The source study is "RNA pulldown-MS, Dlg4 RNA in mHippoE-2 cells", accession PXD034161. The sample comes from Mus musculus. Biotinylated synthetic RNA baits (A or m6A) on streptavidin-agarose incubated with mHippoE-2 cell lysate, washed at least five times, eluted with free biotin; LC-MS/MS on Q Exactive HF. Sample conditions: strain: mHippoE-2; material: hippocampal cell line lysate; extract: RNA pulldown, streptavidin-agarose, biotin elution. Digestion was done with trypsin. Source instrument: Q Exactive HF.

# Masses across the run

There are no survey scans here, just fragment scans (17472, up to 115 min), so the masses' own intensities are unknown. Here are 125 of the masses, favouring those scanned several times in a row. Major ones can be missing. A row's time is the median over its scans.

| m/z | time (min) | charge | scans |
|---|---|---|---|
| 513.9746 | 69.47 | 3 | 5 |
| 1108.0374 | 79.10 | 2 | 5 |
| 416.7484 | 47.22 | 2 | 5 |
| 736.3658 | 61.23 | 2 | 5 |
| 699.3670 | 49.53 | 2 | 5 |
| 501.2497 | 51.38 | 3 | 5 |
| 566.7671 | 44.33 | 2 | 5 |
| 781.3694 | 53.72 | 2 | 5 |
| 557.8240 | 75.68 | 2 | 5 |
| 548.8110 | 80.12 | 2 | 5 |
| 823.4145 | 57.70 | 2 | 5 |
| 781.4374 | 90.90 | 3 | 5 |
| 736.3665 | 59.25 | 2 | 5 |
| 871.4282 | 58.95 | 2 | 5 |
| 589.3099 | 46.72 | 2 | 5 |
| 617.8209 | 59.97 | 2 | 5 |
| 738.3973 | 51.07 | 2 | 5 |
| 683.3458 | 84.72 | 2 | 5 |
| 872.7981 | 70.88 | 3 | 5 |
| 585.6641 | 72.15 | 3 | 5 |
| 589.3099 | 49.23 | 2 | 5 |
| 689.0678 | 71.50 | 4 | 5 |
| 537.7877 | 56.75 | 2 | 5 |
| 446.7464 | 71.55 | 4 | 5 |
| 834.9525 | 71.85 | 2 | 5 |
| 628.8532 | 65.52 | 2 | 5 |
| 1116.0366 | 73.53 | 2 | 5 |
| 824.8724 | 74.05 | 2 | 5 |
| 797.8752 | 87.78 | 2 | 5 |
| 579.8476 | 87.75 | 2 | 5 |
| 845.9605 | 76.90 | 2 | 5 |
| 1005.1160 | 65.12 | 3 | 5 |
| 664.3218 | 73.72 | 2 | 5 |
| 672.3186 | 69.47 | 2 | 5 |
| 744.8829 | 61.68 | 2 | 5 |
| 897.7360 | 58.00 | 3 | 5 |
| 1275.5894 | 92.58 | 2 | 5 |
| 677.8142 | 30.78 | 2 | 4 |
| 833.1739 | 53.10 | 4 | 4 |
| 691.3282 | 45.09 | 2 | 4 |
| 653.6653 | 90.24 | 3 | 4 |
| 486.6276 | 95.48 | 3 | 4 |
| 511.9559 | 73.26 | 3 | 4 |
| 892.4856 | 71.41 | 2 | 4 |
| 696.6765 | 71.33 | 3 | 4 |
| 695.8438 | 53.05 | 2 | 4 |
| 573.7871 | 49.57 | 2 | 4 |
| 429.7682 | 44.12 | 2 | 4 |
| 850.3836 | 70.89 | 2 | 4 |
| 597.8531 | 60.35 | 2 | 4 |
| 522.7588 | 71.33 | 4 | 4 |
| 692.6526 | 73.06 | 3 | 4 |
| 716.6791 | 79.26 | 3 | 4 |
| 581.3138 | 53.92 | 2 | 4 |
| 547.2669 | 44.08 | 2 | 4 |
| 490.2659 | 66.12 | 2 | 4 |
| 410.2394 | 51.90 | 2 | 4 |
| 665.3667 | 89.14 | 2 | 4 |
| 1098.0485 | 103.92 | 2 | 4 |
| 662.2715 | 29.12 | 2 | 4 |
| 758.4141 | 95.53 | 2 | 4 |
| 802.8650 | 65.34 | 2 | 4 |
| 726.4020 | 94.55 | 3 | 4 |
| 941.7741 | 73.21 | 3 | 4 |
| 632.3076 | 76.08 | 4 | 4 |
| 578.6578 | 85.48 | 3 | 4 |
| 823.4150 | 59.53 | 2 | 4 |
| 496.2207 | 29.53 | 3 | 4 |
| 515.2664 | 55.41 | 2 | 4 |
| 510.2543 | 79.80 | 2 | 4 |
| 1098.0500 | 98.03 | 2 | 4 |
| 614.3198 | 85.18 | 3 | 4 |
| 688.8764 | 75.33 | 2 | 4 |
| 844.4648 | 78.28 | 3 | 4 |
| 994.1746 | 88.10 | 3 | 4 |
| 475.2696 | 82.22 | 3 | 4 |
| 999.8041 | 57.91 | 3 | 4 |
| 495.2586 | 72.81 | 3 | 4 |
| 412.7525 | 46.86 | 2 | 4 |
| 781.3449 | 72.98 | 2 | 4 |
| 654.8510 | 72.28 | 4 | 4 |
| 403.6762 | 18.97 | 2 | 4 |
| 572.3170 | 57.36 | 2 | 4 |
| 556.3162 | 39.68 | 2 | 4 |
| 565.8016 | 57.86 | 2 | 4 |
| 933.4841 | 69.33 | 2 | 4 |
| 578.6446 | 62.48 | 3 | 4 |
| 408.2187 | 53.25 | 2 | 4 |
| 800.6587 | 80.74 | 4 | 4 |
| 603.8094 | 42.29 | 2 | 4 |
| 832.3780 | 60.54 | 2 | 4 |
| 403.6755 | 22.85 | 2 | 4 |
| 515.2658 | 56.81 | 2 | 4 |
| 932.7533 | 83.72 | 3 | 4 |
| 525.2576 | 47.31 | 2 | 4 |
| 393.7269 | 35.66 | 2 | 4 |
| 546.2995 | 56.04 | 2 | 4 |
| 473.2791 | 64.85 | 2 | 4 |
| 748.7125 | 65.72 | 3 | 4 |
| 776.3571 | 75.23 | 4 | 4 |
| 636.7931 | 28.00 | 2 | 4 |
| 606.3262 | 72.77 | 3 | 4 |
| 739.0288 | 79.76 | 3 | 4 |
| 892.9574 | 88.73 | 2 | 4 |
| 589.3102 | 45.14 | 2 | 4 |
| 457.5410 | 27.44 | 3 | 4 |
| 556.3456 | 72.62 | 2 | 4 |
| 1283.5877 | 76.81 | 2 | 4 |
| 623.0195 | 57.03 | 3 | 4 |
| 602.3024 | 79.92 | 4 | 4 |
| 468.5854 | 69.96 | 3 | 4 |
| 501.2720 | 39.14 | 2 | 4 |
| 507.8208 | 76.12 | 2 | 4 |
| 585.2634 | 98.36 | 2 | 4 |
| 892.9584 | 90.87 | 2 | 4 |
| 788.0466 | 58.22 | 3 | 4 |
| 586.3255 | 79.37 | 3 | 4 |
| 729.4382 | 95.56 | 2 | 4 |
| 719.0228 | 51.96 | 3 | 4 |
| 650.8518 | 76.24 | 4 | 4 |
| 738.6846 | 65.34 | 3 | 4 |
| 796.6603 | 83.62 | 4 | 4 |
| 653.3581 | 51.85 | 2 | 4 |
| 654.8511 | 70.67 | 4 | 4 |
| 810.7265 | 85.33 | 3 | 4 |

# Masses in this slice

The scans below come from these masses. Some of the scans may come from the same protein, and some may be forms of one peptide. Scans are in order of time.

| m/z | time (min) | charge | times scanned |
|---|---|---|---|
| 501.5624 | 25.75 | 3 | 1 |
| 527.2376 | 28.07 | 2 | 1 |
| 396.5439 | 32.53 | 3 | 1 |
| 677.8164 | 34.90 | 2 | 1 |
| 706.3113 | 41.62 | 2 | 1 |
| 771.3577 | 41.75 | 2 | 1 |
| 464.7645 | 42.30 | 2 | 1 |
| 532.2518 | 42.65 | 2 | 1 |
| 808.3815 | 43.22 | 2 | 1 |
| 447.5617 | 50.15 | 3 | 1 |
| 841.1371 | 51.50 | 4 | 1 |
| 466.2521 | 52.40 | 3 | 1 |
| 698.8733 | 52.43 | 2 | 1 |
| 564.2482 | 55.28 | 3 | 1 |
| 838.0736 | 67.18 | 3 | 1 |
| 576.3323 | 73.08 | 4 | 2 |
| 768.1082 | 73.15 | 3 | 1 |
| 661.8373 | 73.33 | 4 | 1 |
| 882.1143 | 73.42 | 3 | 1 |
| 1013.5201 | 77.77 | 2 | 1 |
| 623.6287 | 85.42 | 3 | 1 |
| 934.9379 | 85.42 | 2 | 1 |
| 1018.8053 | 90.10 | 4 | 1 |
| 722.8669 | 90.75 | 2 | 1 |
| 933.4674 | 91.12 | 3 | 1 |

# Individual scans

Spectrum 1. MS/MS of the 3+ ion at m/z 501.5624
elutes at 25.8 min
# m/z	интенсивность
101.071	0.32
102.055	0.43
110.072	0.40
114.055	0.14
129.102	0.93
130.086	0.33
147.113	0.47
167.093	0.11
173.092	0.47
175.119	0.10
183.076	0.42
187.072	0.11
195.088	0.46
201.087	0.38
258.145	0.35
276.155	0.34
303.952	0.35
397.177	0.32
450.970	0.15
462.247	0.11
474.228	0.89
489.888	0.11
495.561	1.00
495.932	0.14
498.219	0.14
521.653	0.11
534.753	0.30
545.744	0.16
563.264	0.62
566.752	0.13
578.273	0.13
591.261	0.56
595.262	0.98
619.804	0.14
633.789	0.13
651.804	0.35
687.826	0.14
What each peak is: [(495.561, "precursor-H2O+++"), (595.262, "y10++"), (129.102, "y1-H2O"), (563.264, "y10-CH4SO++"), (591.261, "y5"), (147.113, "y1"), (173.092, "a2"), (195.088, "internal GH"), (102.055, "a1"), (183.076, "b2-H2O"), (110.072, "Imm-H"), (201.087, "b2"), (651.804, "y11++"), (258.145, "y2-H2O"), (276.155, "y2"), (130.086, "y1-NH3"), (397.177, "y10+++"), (534.753, "y9-CH4SO++"), (619.804, "y11-CH4SO++"), (498.219, "y8++"), (566.752, "y9++"), (167.093, "internal GH-CO"), (187.072, "internal EG")]
Sequences that fit:
1. EAIGHM(ox)KEGEEEK [very high]
Protein: tRNA pseudouridine synthase Pus10 (Pus10, Q9D3U0)

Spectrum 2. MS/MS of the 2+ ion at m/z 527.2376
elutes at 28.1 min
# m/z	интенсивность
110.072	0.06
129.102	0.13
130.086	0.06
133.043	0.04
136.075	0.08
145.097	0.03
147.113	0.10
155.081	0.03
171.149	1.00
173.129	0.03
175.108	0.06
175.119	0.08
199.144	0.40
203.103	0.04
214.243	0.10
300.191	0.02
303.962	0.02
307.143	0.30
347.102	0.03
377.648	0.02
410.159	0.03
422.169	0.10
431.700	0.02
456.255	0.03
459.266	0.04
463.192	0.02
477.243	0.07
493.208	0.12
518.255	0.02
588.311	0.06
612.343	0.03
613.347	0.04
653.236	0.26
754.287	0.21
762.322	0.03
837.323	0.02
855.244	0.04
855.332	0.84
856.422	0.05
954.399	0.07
What each peak is: [(171.149, "a2"), (855.332, "y7"), (199.144, "b2"), (307.143, "y2"), (653.236, "y5"), (754.287, "y6"), (129.102, "y1-H2O"), (493.208, "y4"), (422.169, "y3"), (147.113, "y1"), (954.399, "y8"), (130.086, "y1-NH3"), (175.108, "internal TT-CO"), (133.043, "Imm-C(cam)"), (203.103, "internal TT"), (347.102, "internal C(cam)AD"), (377.648, "y6++"), (300.191, "b3"), (837.323, "y7-H2O")]
Sequences that fit:
1. VVTTC(cam)ADC(cam)K [very high]
Protein: WD repeat-containing protein 76 (Wdr76, A6PWY4)

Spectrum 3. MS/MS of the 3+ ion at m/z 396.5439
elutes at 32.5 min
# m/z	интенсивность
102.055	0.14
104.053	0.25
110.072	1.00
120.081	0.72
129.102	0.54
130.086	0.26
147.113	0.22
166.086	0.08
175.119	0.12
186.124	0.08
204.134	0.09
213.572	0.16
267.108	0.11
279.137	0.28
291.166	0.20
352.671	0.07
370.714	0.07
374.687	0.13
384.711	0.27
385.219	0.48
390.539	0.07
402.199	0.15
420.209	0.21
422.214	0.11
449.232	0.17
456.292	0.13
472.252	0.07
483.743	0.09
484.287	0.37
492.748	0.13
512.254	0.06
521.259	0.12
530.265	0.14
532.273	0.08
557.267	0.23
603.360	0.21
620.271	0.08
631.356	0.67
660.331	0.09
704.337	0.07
What each peak is: [(110.072, "Imm-H"), (120.081, "b2-NH3++"), (631.356, "b5"), (129.102, "y1-H2O"), (385.219, "b3"), (484.287, "b4"), (279.137, "y5++"), (384.711, "b6++"), (130.086, "y1-NH3"), (557.267, "y5"), (147.113, "y1"), (603.360, "a5"), (420.209, "y4"), (291.166, "y3"), (449.232, "b7++"), (402.199, "y4-H2O"), (102.055, "Imm-E"), (456.292, "a4"), (492.748, "b8++"), (521.259, "b9++"), (267.108, "internal HE"), (204.134, "y2"), (483.743, "b8-H2O++"), (186.124, "y2-H2O"), (390.539, "precursor-H2O+++"), (352.671, "y6++"), (704.337, "y6"), (512.254, "b9-H2O++")]
Sequences that fit:
1. RVEVFHESGK [very high]
Protein: WD repeat-containing protein 76 (Wdr76, A6PWY4)

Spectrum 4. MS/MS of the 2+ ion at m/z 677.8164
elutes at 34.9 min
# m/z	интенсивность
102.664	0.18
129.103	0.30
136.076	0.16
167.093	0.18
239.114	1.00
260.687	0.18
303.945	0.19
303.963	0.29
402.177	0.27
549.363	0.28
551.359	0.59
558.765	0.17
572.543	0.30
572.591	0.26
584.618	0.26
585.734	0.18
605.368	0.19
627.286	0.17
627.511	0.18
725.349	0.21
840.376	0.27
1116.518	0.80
What each peak is: [(239.114, "b2"), (1116.518, "y8"), (840.376, "y6"), (402.177, "b3"), (725.349, "y5"), (558.765, "y8++"), (627.286, "y9++"), (136.076, "Imm-Y")]
Sequences that fit:
1. THYLDEHHFR [very high]
Protein: tRNA pseudouridine synthase Pus10 (Pus10, Q9D3U0)

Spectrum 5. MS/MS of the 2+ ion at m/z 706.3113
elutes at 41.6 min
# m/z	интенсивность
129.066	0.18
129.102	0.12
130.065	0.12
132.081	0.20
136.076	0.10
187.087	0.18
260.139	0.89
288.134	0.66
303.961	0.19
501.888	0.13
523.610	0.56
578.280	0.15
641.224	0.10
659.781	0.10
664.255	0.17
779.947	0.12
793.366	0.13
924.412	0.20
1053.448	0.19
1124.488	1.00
What each peak is: [(1124.488, "y10"), (260.139, "a2"), (288.134, "b2"), (924.412, "y8"), (1053.448, "y9"), (578.280, "y5"), (793.366, "y7"), (129.102, "y1-H2O")]
Sequences that fit:
1. TWAEMSQTSNEK [high]
Protein: WD repeat-containing protein 76 (Wdr76, A6PWY4)

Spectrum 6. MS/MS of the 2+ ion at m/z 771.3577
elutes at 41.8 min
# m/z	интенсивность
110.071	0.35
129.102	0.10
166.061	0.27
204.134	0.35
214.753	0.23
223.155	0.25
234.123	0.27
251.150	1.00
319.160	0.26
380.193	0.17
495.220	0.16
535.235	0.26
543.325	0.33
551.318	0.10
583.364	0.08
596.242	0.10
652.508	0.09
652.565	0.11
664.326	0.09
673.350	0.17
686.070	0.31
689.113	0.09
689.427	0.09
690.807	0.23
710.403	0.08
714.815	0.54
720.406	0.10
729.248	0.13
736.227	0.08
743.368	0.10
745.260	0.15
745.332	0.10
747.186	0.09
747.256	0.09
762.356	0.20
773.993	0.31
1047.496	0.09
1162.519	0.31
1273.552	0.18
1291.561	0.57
What each peak is: [(251.150, "b2"), (1291.561, "y12"), (714.815, "y13++"), (204.134, "y2"), (110.071, "Imm-H"), (1162.519, "y11"), (535.235, "y5"), (319.160, "y3"), (223.155, "a2"), (762.356, "y7"), (1273.552, "y12-H2O"), (380.193, "b3"), (495.220, "b4"), (745.332, "y7-NH3"), (129.102, "y1-H2O"), (1047.496, "y10")]
Sequences that fit:
1. LHEDGIDNLSEDGK [very high]
Protein: tRNA pseudouridine synthase Pus10 (Pus10, Q9D3U0)

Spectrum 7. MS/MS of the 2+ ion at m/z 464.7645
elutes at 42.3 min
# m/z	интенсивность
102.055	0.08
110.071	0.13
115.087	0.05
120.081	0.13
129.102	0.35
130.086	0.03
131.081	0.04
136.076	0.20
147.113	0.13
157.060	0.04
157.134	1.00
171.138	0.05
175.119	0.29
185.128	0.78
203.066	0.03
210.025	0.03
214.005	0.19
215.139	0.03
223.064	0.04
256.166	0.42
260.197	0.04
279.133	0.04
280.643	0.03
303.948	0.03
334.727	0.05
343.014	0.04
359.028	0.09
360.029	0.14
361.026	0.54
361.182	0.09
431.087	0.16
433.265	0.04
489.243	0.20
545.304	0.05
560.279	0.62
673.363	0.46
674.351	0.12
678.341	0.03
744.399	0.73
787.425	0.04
What each peak is: [(157.134, "a2"), (185.128, "b2"), (744.399, "y7"), (560.279, "y5"), (673.363, "y6"), (256.166, "b3"), (175.119, "y1"), (489.243, "y4"), (361.182, "y3"), (280.643, "y5++")]
Sequences that fit:
1. ALALAQADR [very high]
Protein: Protein CIP2A (Cip2a, Q8BWY9)

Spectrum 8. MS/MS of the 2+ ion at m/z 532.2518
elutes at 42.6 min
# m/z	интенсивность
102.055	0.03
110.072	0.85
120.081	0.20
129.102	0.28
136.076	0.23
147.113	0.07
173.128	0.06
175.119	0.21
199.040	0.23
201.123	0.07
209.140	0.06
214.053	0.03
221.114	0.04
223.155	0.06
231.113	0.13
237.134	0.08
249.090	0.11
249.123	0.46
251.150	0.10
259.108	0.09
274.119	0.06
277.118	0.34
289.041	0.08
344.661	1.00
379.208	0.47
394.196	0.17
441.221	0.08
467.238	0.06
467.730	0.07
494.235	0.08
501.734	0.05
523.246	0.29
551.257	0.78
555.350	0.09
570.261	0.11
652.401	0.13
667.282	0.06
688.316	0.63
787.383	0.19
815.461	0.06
What each peak is: [(344.661, "y6++"), (110.072, "Imm-H"), (551.257, "y5"), (688.316, "y6"), (379.208, "y3"), (249.123, "a2"), (277.118, "b2"), (523.246, "precursor-H2O++"), (175.119, "y1"), (120.081, "Imm-F"), (787.383, "y7"), (394.196, "y7++"), (570.261, "b5"), (259.108, "b2-H2O"), (237.134, "internal VH"), (494.235, "y4"), (441.221, "internal FVHG"), (467.730, "y8++"), (667.282, "b6-H2O"), (209.140, "internal VH-CO"), (102.055, "a1")]
Sequences that fit:
1. EFVHGDFGR [very high]
Protein: tRNA pseudouridine synthase Pus10 (Pus10, Q9D3U0)

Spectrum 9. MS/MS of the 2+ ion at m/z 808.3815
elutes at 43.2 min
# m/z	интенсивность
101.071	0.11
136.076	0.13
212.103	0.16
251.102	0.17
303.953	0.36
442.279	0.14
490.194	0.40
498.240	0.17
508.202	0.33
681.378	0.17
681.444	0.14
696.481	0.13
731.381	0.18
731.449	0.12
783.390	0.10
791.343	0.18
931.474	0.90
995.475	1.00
What each peak is: [(995.475, "y9"), (931.474, "y9-CH4SO"), (490.194, "b4-H2O"), (508.202, "b4"), (251.102, "a2"), (498.240, "y9++"), (442.279, "y4"), (136.076, "Imm-Y"), (101.071, "Imm-Q"), (783.390, "y7")]
Sequences that fit:
1. DYQTLPDGHM(ox)PAVR [high]
Protein: Actin-binding LIM protein 1 (Ablim1, Q8K4G5)

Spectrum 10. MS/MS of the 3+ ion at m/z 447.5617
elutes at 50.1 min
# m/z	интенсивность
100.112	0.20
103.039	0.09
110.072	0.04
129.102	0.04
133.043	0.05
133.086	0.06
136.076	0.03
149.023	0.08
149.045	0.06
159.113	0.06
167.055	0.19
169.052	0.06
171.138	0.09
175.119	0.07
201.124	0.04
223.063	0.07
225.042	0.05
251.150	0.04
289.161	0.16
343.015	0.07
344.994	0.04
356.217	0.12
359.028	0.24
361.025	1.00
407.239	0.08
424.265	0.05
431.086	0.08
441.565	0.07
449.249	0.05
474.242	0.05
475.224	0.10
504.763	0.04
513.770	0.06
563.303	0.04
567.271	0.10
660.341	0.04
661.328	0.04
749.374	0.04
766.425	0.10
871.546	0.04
What each peak is: [(289.161, "y2"), (567.271, "b5"), (475.224, "y4"), (407.239, "b4"), (175.119, "y1"), (133.043, "Imm-C(cam)"), (661.328, "y6"), (749.374, "b7-H2O"), (110.072, "Imm-H"), (251.150, "b2")]
Sequences that fit:
1. HIGVC(cam)ISVAN(deam)NR [high]
Protein: Heterogeneous nuclear ribonucleoprotein Q (Syncrip, Q7TMK9)

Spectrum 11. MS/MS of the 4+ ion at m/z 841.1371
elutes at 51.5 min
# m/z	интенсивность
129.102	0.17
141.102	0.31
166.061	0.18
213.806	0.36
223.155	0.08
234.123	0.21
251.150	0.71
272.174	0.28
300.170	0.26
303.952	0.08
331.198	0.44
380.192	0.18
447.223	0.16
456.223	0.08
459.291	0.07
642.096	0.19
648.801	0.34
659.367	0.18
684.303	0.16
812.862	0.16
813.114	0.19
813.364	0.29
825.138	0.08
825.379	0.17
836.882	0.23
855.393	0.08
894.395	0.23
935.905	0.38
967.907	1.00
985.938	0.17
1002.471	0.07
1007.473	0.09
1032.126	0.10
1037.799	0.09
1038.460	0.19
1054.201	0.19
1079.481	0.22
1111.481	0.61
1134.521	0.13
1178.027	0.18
What each peak is: [(251.150, "b2"), (331.198, "y3"), (813.364, "y30++++ 13C2"), (894.395, "b8"), (836.882, "precursor-NH3++++"), (813.114, "y30++++ 13C"), (1178.027, "y22++"), (380.192, "b3"), (659.367, "y6"), (129.102, "y1-H2O"), (447.223, "y8++"), (812.862, "y30++++"), (684.303, "y12++"), (1134.521, "y21++"), (1007.473, "b9"), (1037.799, "y29+++"), (825.138, "precursor-CH4SO++++"), (223.155, "a2"), (459.291, "y4")]
Sequences that fit:
1. LHEDGIDNLSEDGKEGVSVTEDESM(ox)AEKPSK [high]
Protein: tRNA pseudouridine synthase Pus10 (Pus10, Q9D3U0)

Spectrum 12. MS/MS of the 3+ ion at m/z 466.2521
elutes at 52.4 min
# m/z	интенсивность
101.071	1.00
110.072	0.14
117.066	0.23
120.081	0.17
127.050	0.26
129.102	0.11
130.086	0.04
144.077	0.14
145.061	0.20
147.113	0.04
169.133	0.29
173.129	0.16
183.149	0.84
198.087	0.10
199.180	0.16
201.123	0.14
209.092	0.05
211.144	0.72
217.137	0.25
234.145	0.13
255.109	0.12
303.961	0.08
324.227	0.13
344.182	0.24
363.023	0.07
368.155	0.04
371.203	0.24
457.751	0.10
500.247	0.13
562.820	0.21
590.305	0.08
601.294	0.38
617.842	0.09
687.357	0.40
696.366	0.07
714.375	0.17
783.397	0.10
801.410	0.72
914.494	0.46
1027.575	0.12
What each peak is: [(101.071, "Imm-Q"), (183.149, "internal PL-CO"), (801.410, "y7"), (211.144, "internal PL"), (914.494, "y8"), (601.294, "y5"), (127.050, "b2-H2O"), (371.203, "y3"), (344.182, "internal LTE"), (117.066, "a2"), (562.820, "y10++"), (145.061, "b2"), (714.375, "y6"), (173.129, "internal IS-CO"), (201.123, "internal IS"), (110.072, "Imm-H"), (234.145, "y2"), (324.227, "internal PLI"), (500.247, "y4"), (255.109, "b3-H2O"), (1027.575, "y9"), (129.102, "y1-H2O"), (783.397, "y7-H2O"), (457.751, "y8++"), (617.842, "y11-H2O++"), (696.366, "y6-H2O"), (368.155, "internal TEH"), (147.113, "y1"), (130.086, "y1-NH3")]
Sequences that fit:
1. GSQPLISLTEHSK [very high]
Protein: WD repeat-containing protein 76 (Wdr76, A6PWY4)

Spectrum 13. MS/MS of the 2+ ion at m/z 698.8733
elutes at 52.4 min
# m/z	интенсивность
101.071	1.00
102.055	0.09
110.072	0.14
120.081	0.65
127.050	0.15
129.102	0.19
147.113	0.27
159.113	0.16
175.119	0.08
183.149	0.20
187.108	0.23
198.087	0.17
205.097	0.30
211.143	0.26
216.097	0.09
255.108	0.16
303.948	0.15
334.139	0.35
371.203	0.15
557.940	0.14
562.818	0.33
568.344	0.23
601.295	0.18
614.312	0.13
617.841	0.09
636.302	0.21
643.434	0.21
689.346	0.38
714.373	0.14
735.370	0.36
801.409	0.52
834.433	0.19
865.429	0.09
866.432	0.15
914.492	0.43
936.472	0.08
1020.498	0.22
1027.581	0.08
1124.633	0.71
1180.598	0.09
The same neutral mass as scan 12, at another charge and at about the same time. The peaks in common include that scan's y1, y3, y5, y6, y7, y8, y9 and y10++.
What each peak is: [(101.071, "Imm-Q"), (1124.633, "y10"), (801.409, "y7"), (914.492, "y8"), (562.818, "y10++"), (147.113, "y1"), (129.102, "y1-H2O"), (601.295, "y5"), (255.108, "b3-H2O"), (127.050, "b2-H2O"), (371.203, "y3"), (714.373, "y6"), (110.072, "Imm-H"), (102.055, "Imm-E"), (617.841, "y11-H2O++"), (1027.581, "y9")]
Sequences that fit:
1. GSQPLISLTEHSK [very high]
Protein: WD repeat-containing protein 76 (Wdr76, A6PWY4)

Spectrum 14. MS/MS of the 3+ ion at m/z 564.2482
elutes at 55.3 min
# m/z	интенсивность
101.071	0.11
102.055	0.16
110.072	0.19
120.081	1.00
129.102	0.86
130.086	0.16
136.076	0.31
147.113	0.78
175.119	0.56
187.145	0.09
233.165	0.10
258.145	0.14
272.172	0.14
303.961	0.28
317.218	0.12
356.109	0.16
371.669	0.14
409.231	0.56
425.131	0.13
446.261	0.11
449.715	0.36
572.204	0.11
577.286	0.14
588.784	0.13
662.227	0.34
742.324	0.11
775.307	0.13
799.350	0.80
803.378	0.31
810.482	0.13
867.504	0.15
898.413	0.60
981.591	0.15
What each peak is: [(120.081, "Imm-F"), (799.350, "y7"), (898.413, "y8"), (175.119, "y1"), (409.231, "y3"), (449.715, "y8++"), (662.227, "b5-H2O"), (110.072, "Imm-H"), (356.109, "b3-NH3"), (102.055, "Imm-E"), (272.172, "y2"), (371.669, "y6++"), (775.307, "b6-H2O"), (742.324, "y6"), (101.071, "a1")]
Sequences that fit:
1. QEDC(cam)FIVGSMDHPR [high]
Protein: WD repeat-containing protein 76 (Wdr76, A6PWY4)
Likely also present: RVLQALEGLK (2+), giving y1 147.113, y3 317.218, y4 446.261, b7 810.482, b8 867.504

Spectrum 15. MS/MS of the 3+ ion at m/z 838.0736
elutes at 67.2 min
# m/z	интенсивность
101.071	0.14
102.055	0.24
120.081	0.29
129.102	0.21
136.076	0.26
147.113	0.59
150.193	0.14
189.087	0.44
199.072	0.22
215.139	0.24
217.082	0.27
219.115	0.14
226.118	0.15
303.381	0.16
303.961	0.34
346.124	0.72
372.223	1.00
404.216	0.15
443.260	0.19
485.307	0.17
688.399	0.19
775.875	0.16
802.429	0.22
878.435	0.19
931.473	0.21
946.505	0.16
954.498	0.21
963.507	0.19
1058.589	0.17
What each peak is: nothing assigned
Sequences that fit: none found

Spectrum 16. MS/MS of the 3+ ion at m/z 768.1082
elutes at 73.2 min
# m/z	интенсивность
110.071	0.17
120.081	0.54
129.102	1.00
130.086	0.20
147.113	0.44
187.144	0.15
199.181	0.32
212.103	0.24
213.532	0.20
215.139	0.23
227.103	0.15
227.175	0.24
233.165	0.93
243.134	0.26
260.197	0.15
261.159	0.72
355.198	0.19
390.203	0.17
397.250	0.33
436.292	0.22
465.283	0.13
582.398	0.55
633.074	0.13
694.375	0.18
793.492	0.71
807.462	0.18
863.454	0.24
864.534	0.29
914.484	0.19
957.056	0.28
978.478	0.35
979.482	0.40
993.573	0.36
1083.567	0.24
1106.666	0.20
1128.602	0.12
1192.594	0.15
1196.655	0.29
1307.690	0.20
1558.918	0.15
What each peak is: [(129.102, "y1-H2O"), (233.165, "a2"), (261.159, "b2"), (793.492, "y7"), (582.398, "y5"), (120.081, "Imm-F"), (147.113, "y1"), (993.573, "y9"), (397.250, "y7++"), (199.181, "internal LI-CO"), (1196.655, "b10"), (864.534, "y8"), (957.056, "y17++"), (243.134, "internal LE"), (227.175, "internal LI"), (212.103, "internal PN"), (1083.567, "b9"), (215.139, "internal LE-CO"), (436.292, "internal PPLK"), (130.086, "y1-NH3"), (1106.666, "y10"), (355.198, "internal PEK"), (694.375, "internal PEKPEL"), (390.203, "b3"), (1558.918, "y14"), (227.103, "internal EP")]
Sequences that fit:
1. FLEPEKPELILEAPNPPLKK [very high]
Protein: tRNA pseudouridine synthase Pus10 (Pus10, Q9D3U0)

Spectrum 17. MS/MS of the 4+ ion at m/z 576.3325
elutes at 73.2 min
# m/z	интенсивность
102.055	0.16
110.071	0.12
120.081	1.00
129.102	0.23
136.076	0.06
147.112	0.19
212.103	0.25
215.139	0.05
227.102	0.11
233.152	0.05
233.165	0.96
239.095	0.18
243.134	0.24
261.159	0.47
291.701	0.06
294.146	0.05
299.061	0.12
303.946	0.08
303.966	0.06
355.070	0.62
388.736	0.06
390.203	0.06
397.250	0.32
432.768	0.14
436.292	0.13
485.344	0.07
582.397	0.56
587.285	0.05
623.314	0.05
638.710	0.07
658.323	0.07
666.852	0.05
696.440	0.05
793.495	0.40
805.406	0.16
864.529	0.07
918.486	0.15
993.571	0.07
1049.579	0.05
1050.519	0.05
Same neutral mass as scan 16, at another charge and at about the same time. Recurring here: that scan's b2, b3, y1, y5, y7, y7++, y8 and y9.
What each peak is: [(120.081, "Imm-F"), (233.165, "a2"), (582.397, "y5"), (261.159, "b2"), (793.495, "y7"), (397.250, "y7++"), (212.103, "internal PN"), (243.134, "internal LE"), (129.102, "y1-H2O"), (147.112, "y1"), (102.055, "Imm-E"), (432.768, "y8++"), (436.292, "internal PPLK"), (227.102, "internal EP"), (993.571, "y9"), (864.529, "y8"), (485.344, "y4"), (388.736, "y7-NH3++"), (291.701, "y5++"), (390.203, "b3"), (696.440, "y6"), (215.139, "internal LE-CO")]
Sequences that fit:
1. FLEPEKPELILEAPNPPLKK [high]
Protein: tRNA pseudouridine synthase Pus10 (Pus10, Q9D3U0)

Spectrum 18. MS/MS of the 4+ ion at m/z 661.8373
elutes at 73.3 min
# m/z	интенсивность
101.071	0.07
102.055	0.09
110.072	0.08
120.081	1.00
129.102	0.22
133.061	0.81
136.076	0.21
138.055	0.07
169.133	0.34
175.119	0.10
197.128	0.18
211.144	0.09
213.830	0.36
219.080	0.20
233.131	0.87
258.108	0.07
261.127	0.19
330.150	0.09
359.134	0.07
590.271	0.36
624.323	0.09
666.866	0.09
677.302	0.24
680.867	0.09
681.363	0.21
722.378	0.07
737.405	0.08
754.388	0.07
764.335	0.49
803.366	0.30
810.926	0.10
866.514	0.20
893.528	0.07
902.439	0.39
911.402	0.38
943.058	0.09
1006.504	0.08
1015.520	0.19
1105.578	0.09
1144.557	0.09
What each peak is: [(120.081, "Imm-F"), (233.131, "a2"), (764.335, "y7"), (911.402, "y8"), (590.271, "y5"), (677.302, "y6"), (261.127, "b2"), (197.128, "b2-CH4SO"), (810.926, "b14++"), (175.119, "y1"), (330.150, "y6-H2O++"), (211.144, "internal LP"), (102.055, "Imm-E"), (110.072, "Imm-H"), (754.388, "b13++"), (101.071, "Imm-Q")]
Sequences that fit:
1. M(ox)LPLTEENKHVAQLLFSSGTC(cam)PR [high]
Protein: tRNA pseudouridine synthase Pus10 (Pus10, Q9D3U0)

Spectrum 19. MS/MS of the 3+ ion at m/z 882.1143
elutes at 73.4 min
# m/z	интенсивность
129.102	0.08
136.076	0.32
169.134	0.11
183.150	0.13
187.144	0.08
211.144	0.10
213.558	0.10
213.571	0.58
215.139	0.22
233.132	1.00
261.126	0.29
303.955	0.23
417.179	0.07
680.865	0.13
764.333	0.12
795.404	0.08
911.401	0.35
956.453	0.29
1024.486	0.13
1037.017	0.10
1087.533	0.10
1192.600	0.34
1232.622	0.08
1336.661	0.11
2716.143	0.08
The same neutral mass as scan 18, at another charge and at about the same time. The peaks in common include scan 18's b2, y7 and y8.
What each peak is: [(233.132, "a2"), (911.401, "y8"), (1192.600, "y21++"), (261.126, "b2"), (215.139, "internal LT"), (183.150, "internal LP-CO"), (1024.486, "y9"), (764.333, "y7"), (1336.661, "y12"), (1037.017, "y18++"), (211.144, "internal LP"), (1087.533, "y19++"), (795.404, "y21+++"), (187.144, "internal LT-CO")]
Sequences that fit:
1. M(ox)LPLTEENKHVAQLLFSSGTC(cam)PR [high]
Protein: tRNA pseudouridine synthase Pus10 (Pus10, Q9D3U0)

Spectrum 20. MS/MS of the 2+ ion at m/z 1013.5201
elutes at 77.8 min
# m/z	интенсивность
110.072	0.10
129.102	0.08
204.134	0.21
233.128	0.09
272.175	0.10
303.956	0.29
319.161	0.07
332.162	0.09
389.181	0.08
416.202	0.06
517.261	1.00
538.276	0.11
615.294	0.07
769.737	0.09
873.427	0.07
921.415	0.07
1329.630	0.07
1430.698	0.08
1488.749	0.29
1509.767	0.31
What each peak is: [(517.261, "y5"), (1509.767, "b13"), (1488.749, "y14"), (204.134, "y2"), (538.276, "b4"), (110.072, "Imm-H"), (272.175, "a2"), (129.102, "y1-H2O"), (319.161, "y3")]
Sequences that fit:
1. WITHPLFSEELGVPTDGK [low]
Protein: tRNA pseudouridine synthase Pus10 (Pus10, Q9D3U0), if the peptide is right

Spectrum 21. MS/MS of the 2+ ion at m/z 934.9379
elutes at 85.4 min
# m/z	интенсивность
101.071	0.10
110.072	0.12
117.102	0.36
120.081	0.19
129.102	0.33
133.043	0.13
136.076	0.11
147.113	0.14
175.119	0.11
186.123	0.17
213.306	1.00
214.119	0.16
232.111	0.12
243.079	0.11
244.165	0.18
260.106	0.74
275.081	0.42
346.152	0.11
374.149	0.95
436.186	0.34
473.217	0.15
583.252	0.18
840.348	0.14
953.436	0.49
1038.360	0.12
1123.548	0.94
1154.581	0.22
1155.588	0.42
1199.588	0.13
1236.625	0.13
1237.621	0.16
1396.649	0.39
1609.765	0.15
What each peak is: [(374.149, "b3"), (1123.548, "y9"), (260.106, "b2"), (953.436, "y7"), (275.081, "internal C(cam)N"), (1396.649, "y11"), (436.186, "y3"), (129.102, "y1-H2O"), (120.081, "Imm-F"), (583.252, "y4"), (186.123, "internal NV-CO"), (1237.621, "y10 13C"), (214.119, "internal NV"), (1609.765, "y13"), (473.217, "b4"), (840.348, "y6"), (147.113, "y1"), (133.043, "Imm-C(cam)"), (1236.625, "y10"), (232.111, "a2"), (346.152, "a3"), (101.071, "Imm-Q")]
Sequences that fit:
1. VC(cam)NVC(cam)LGILQEFC(cam)EK [very high]
Protein: tRNA pseudouridine synthase Pus10 (Pus10, Q9D3U0)

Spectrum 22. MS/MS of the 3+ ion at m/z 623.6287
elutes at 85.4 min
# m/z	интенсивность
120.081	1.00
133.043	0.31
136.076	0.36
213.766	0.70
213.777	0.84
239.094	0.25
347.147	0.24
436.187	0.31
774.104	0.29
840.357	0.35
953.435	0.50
The same neutral mass as scan 21, in a different charge state and at about the same time. Recurring here: scan 21's y3, y6 and y7.
What each peak is: [(120.081, "Imm-F"), (953.435, "y7"), (840.357, "y6"), (133.043, "Imm-C(cam)"), (436.187, "y3")]
Sequences that fit:
1. VC(cam)NVC(cam)LGILQEFC(cam)EK [low]
Protein: tRNA pseudouridine synthase Pus10 (Pus10, Q9D3U0), if the peptide is right

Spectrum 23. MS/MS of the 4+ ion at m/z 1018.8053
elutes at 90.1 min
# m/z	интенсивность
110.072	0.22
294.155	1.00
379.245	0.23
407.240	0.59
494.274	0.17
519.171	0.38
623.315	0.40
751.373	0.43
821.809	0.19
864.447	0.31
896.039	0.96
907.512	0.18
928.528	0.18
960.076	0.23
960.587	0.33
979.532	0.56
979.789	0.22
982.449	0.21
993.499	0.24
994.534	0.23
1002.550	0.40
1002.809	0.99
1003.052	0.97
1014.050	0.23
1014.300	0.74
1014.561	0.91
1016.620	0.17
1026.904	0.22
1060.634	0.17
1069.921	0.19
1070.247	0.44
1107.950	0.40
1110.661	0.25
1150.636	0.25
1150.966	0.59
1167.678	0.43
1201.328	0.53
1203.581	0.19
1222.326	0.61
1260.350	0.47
What each peak is: nothing assigned
Sequences that fit: no peptide assigned
A peptide near this m/z would explain some peaks: VGHLSEGAIEVM(ox)IQQENTSIKPILQVINIRPISTGNR (4+), giving b3 294.155, b4 407.240, b5 494.274, b6 623.315, b8 751.373, b10 993.499

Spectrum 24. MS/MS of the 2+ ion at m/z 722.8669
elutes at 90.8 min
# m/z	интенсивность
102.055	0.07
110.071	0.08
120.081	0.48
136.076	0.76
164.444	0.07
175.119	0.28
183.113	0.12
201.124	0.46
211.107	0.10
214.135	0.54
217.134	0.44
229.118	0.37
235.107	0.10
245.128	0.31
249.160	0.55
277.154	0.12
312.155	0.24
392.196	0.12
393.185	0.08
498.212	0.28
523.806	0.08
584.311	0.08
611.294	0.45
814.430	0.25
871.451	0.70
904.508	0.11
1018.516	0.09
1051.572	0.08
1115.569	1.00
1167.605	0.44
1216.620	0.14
What each peak is: [(1115.569, "y8"), (136.076, "Imm-Y"), (871.451, "y6"), (249.160, "internal IY-CO"), (120.081, "Imm-F"), (201.124, "a2"), (611.294, "y4"), (217.134, "internal PF-CO"), (229.118, "b2"), (245.128, "internal PF"), (498.212, "y3"), (175.119, "y1"), (312.155, "b3-H2O"), (1216.620, "y9"), (277.154, "internal IY"), (392.196, "internal PFF"), (211.107, "b2-H2O"), (1018.516, "y7"), (102.055, "a1")]
Sequences that fit:
1. EVTPFFIIYC(cam)R [very high]
Protein: Desmoglein-1 (DSG1, Q02413, Homo sapiens) (or a close relative), a common contaminant

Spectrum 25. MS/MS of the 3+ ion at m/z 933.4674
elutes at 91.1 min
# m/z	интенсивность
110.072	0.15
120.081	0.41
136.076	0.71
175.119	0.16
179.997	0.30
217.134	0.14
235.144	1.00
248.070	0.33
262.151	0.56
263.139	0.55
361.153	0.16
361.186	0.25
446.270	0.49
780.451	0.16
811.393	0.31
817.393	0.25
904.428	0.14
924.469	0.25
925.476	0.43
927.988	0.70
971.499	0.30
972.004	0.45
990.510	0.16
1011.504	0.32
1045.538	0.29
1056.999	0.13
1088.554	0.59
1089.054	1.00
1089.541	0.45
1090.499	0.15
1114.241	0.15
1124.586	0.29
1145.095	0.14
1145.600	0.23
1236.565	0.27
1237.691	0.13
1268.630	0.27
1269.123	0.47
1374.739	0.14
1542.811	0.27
What each peak is: [(235.144, "a2"), (1089.054, "y20++ 13C"), (136.076, "Imm-Y"), (927.988, "y17++"), (1088.554, "y20++"), (263.139, "b2"), (446.270, "y4"), (1269.123, "y23++ 13C"), (972.004, "y18++ 13C"), (120.081, "Imm-F"), (248.070, "internal SC(cam)"), (1011.504, "y9"), (811.393, "y7"), (971.499, "y18++"), (1124.586, "y10"), (1542.811, "y14"), (1268.630, "y23++"), (924.469, "y8"), (1145.600, "y21++ 13C"), (361.153, "internal SC(cam)L"), (175.119, "y1"), (110.072, "Imm-H"), (1145.095, "y21++"), (1374.739, "y12"), (1237.691, "y11")]
Sequences that fit:
1. YVSC(cam)LSFSPTNPAHLLSLSYDGTLR [very high]
Protein: WD repeat-containing protein 76 (Wdr76, A6PWY4)

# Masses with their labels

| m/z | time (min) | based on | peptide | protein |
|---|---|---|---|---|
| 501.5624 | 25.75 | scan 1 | EAIGHM(ox)KEGEEEK | Pus10 |
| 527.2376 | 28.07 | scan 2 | VVTTC(cam)ADC(cam)K | Wdr76 |
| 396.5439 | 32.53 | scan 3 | RVEVFHESGK | Wdr76 |
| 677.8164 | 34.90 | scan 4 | THYLDEHHFR | Pus10 |
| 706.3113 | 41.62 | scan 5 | TWAEMSQTSNEK | Wdr76 |
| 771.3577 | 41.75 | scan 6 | LHEDGIDNLSEDGK | Pus10 |
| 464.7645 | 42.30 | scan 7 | ALALAQADR | Cip2a |
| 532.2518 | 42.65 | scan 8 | EFVHGDFGR | Pus10 |
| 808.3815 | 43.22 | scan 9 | DYQTLPDGHM(ox)PAVR | Ablim1 |
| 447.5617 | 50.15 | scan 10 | HIGVC(cam)ISVAN(deam)NR | Syncrip |
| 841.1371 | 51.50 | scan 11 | LHEDGIDNLSEDGKEGVSVTEDESM(ox)AEKPSK | Pus10 |
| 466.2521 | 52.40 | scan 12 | GSQPLISLTEHSK | Wdr76 |
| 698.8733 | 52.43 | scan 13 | GSQPLISLTEHSK | Wdr76 |
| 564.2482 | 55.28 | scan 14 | QEDC(cam)FIVGSMDHPR | Wdr76 |
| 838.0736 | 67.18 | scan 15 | not assigned | - |
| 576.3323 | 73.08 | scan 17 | FLEPEKPELILEAPNPPLKK | Pus10 |
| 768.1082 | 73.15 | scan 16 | FLEPEKPELILEAPNPPLKK | Pus10 |
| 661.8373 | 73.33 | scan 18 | M(ox)LPLTEENKHVAQLLFSSGTC(cam)PR | Pus10 |
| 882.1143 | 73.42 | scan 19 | M(ox)LPLTEENKHVAQLLFSSGTC(cam)PR | Pus10 |
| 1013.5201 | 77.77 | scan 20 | WITHPLFSEELGVPTDGK (uncertain) | Pus10, if the peptide is right |
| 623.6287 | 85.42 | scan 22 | VC(cam)NVC(cam)LGILQEFC(cam)EK (uncertain) | Pus10, if the peptide is right |
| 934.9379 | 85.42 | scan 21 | VC(cam)NVC(cam)LGILQEFC(cam)EK | Pus10 |
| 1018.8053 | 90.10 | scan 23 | not assigned | - |
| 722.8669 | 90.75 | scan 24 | EVTPFFIIYC(cam)R | DSG1 of Homo sapiens (or a close relative), a contaminant |
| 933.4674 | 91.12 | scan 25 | YVSC(cam)LSFSPTNPAHLLSLSYDGTLR | Wdr76 |

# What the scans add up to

- Scans 1, 4, 6, 8, 11, 16, 17, 18, 19 and 21: 8 peptides of tRNA pseudouridine synthase Pus10 (Pus10, Q9D3U0). These scans cover residues 1-23, 51-70, 73-103, 106-120, 396-408, 464-473 and 486-494 of its 527 residues. Scans 20 and 22 may belong here too.
- Scans 2, 3, 5, 12, 13, 14 and 25: 6 peptides of WD repeat-containing protein 76 (Wdr76, A6PWY4). These scans cover residues 271-282, 360-384, 481-493, 508-516 and 556-579 of its 622 residues.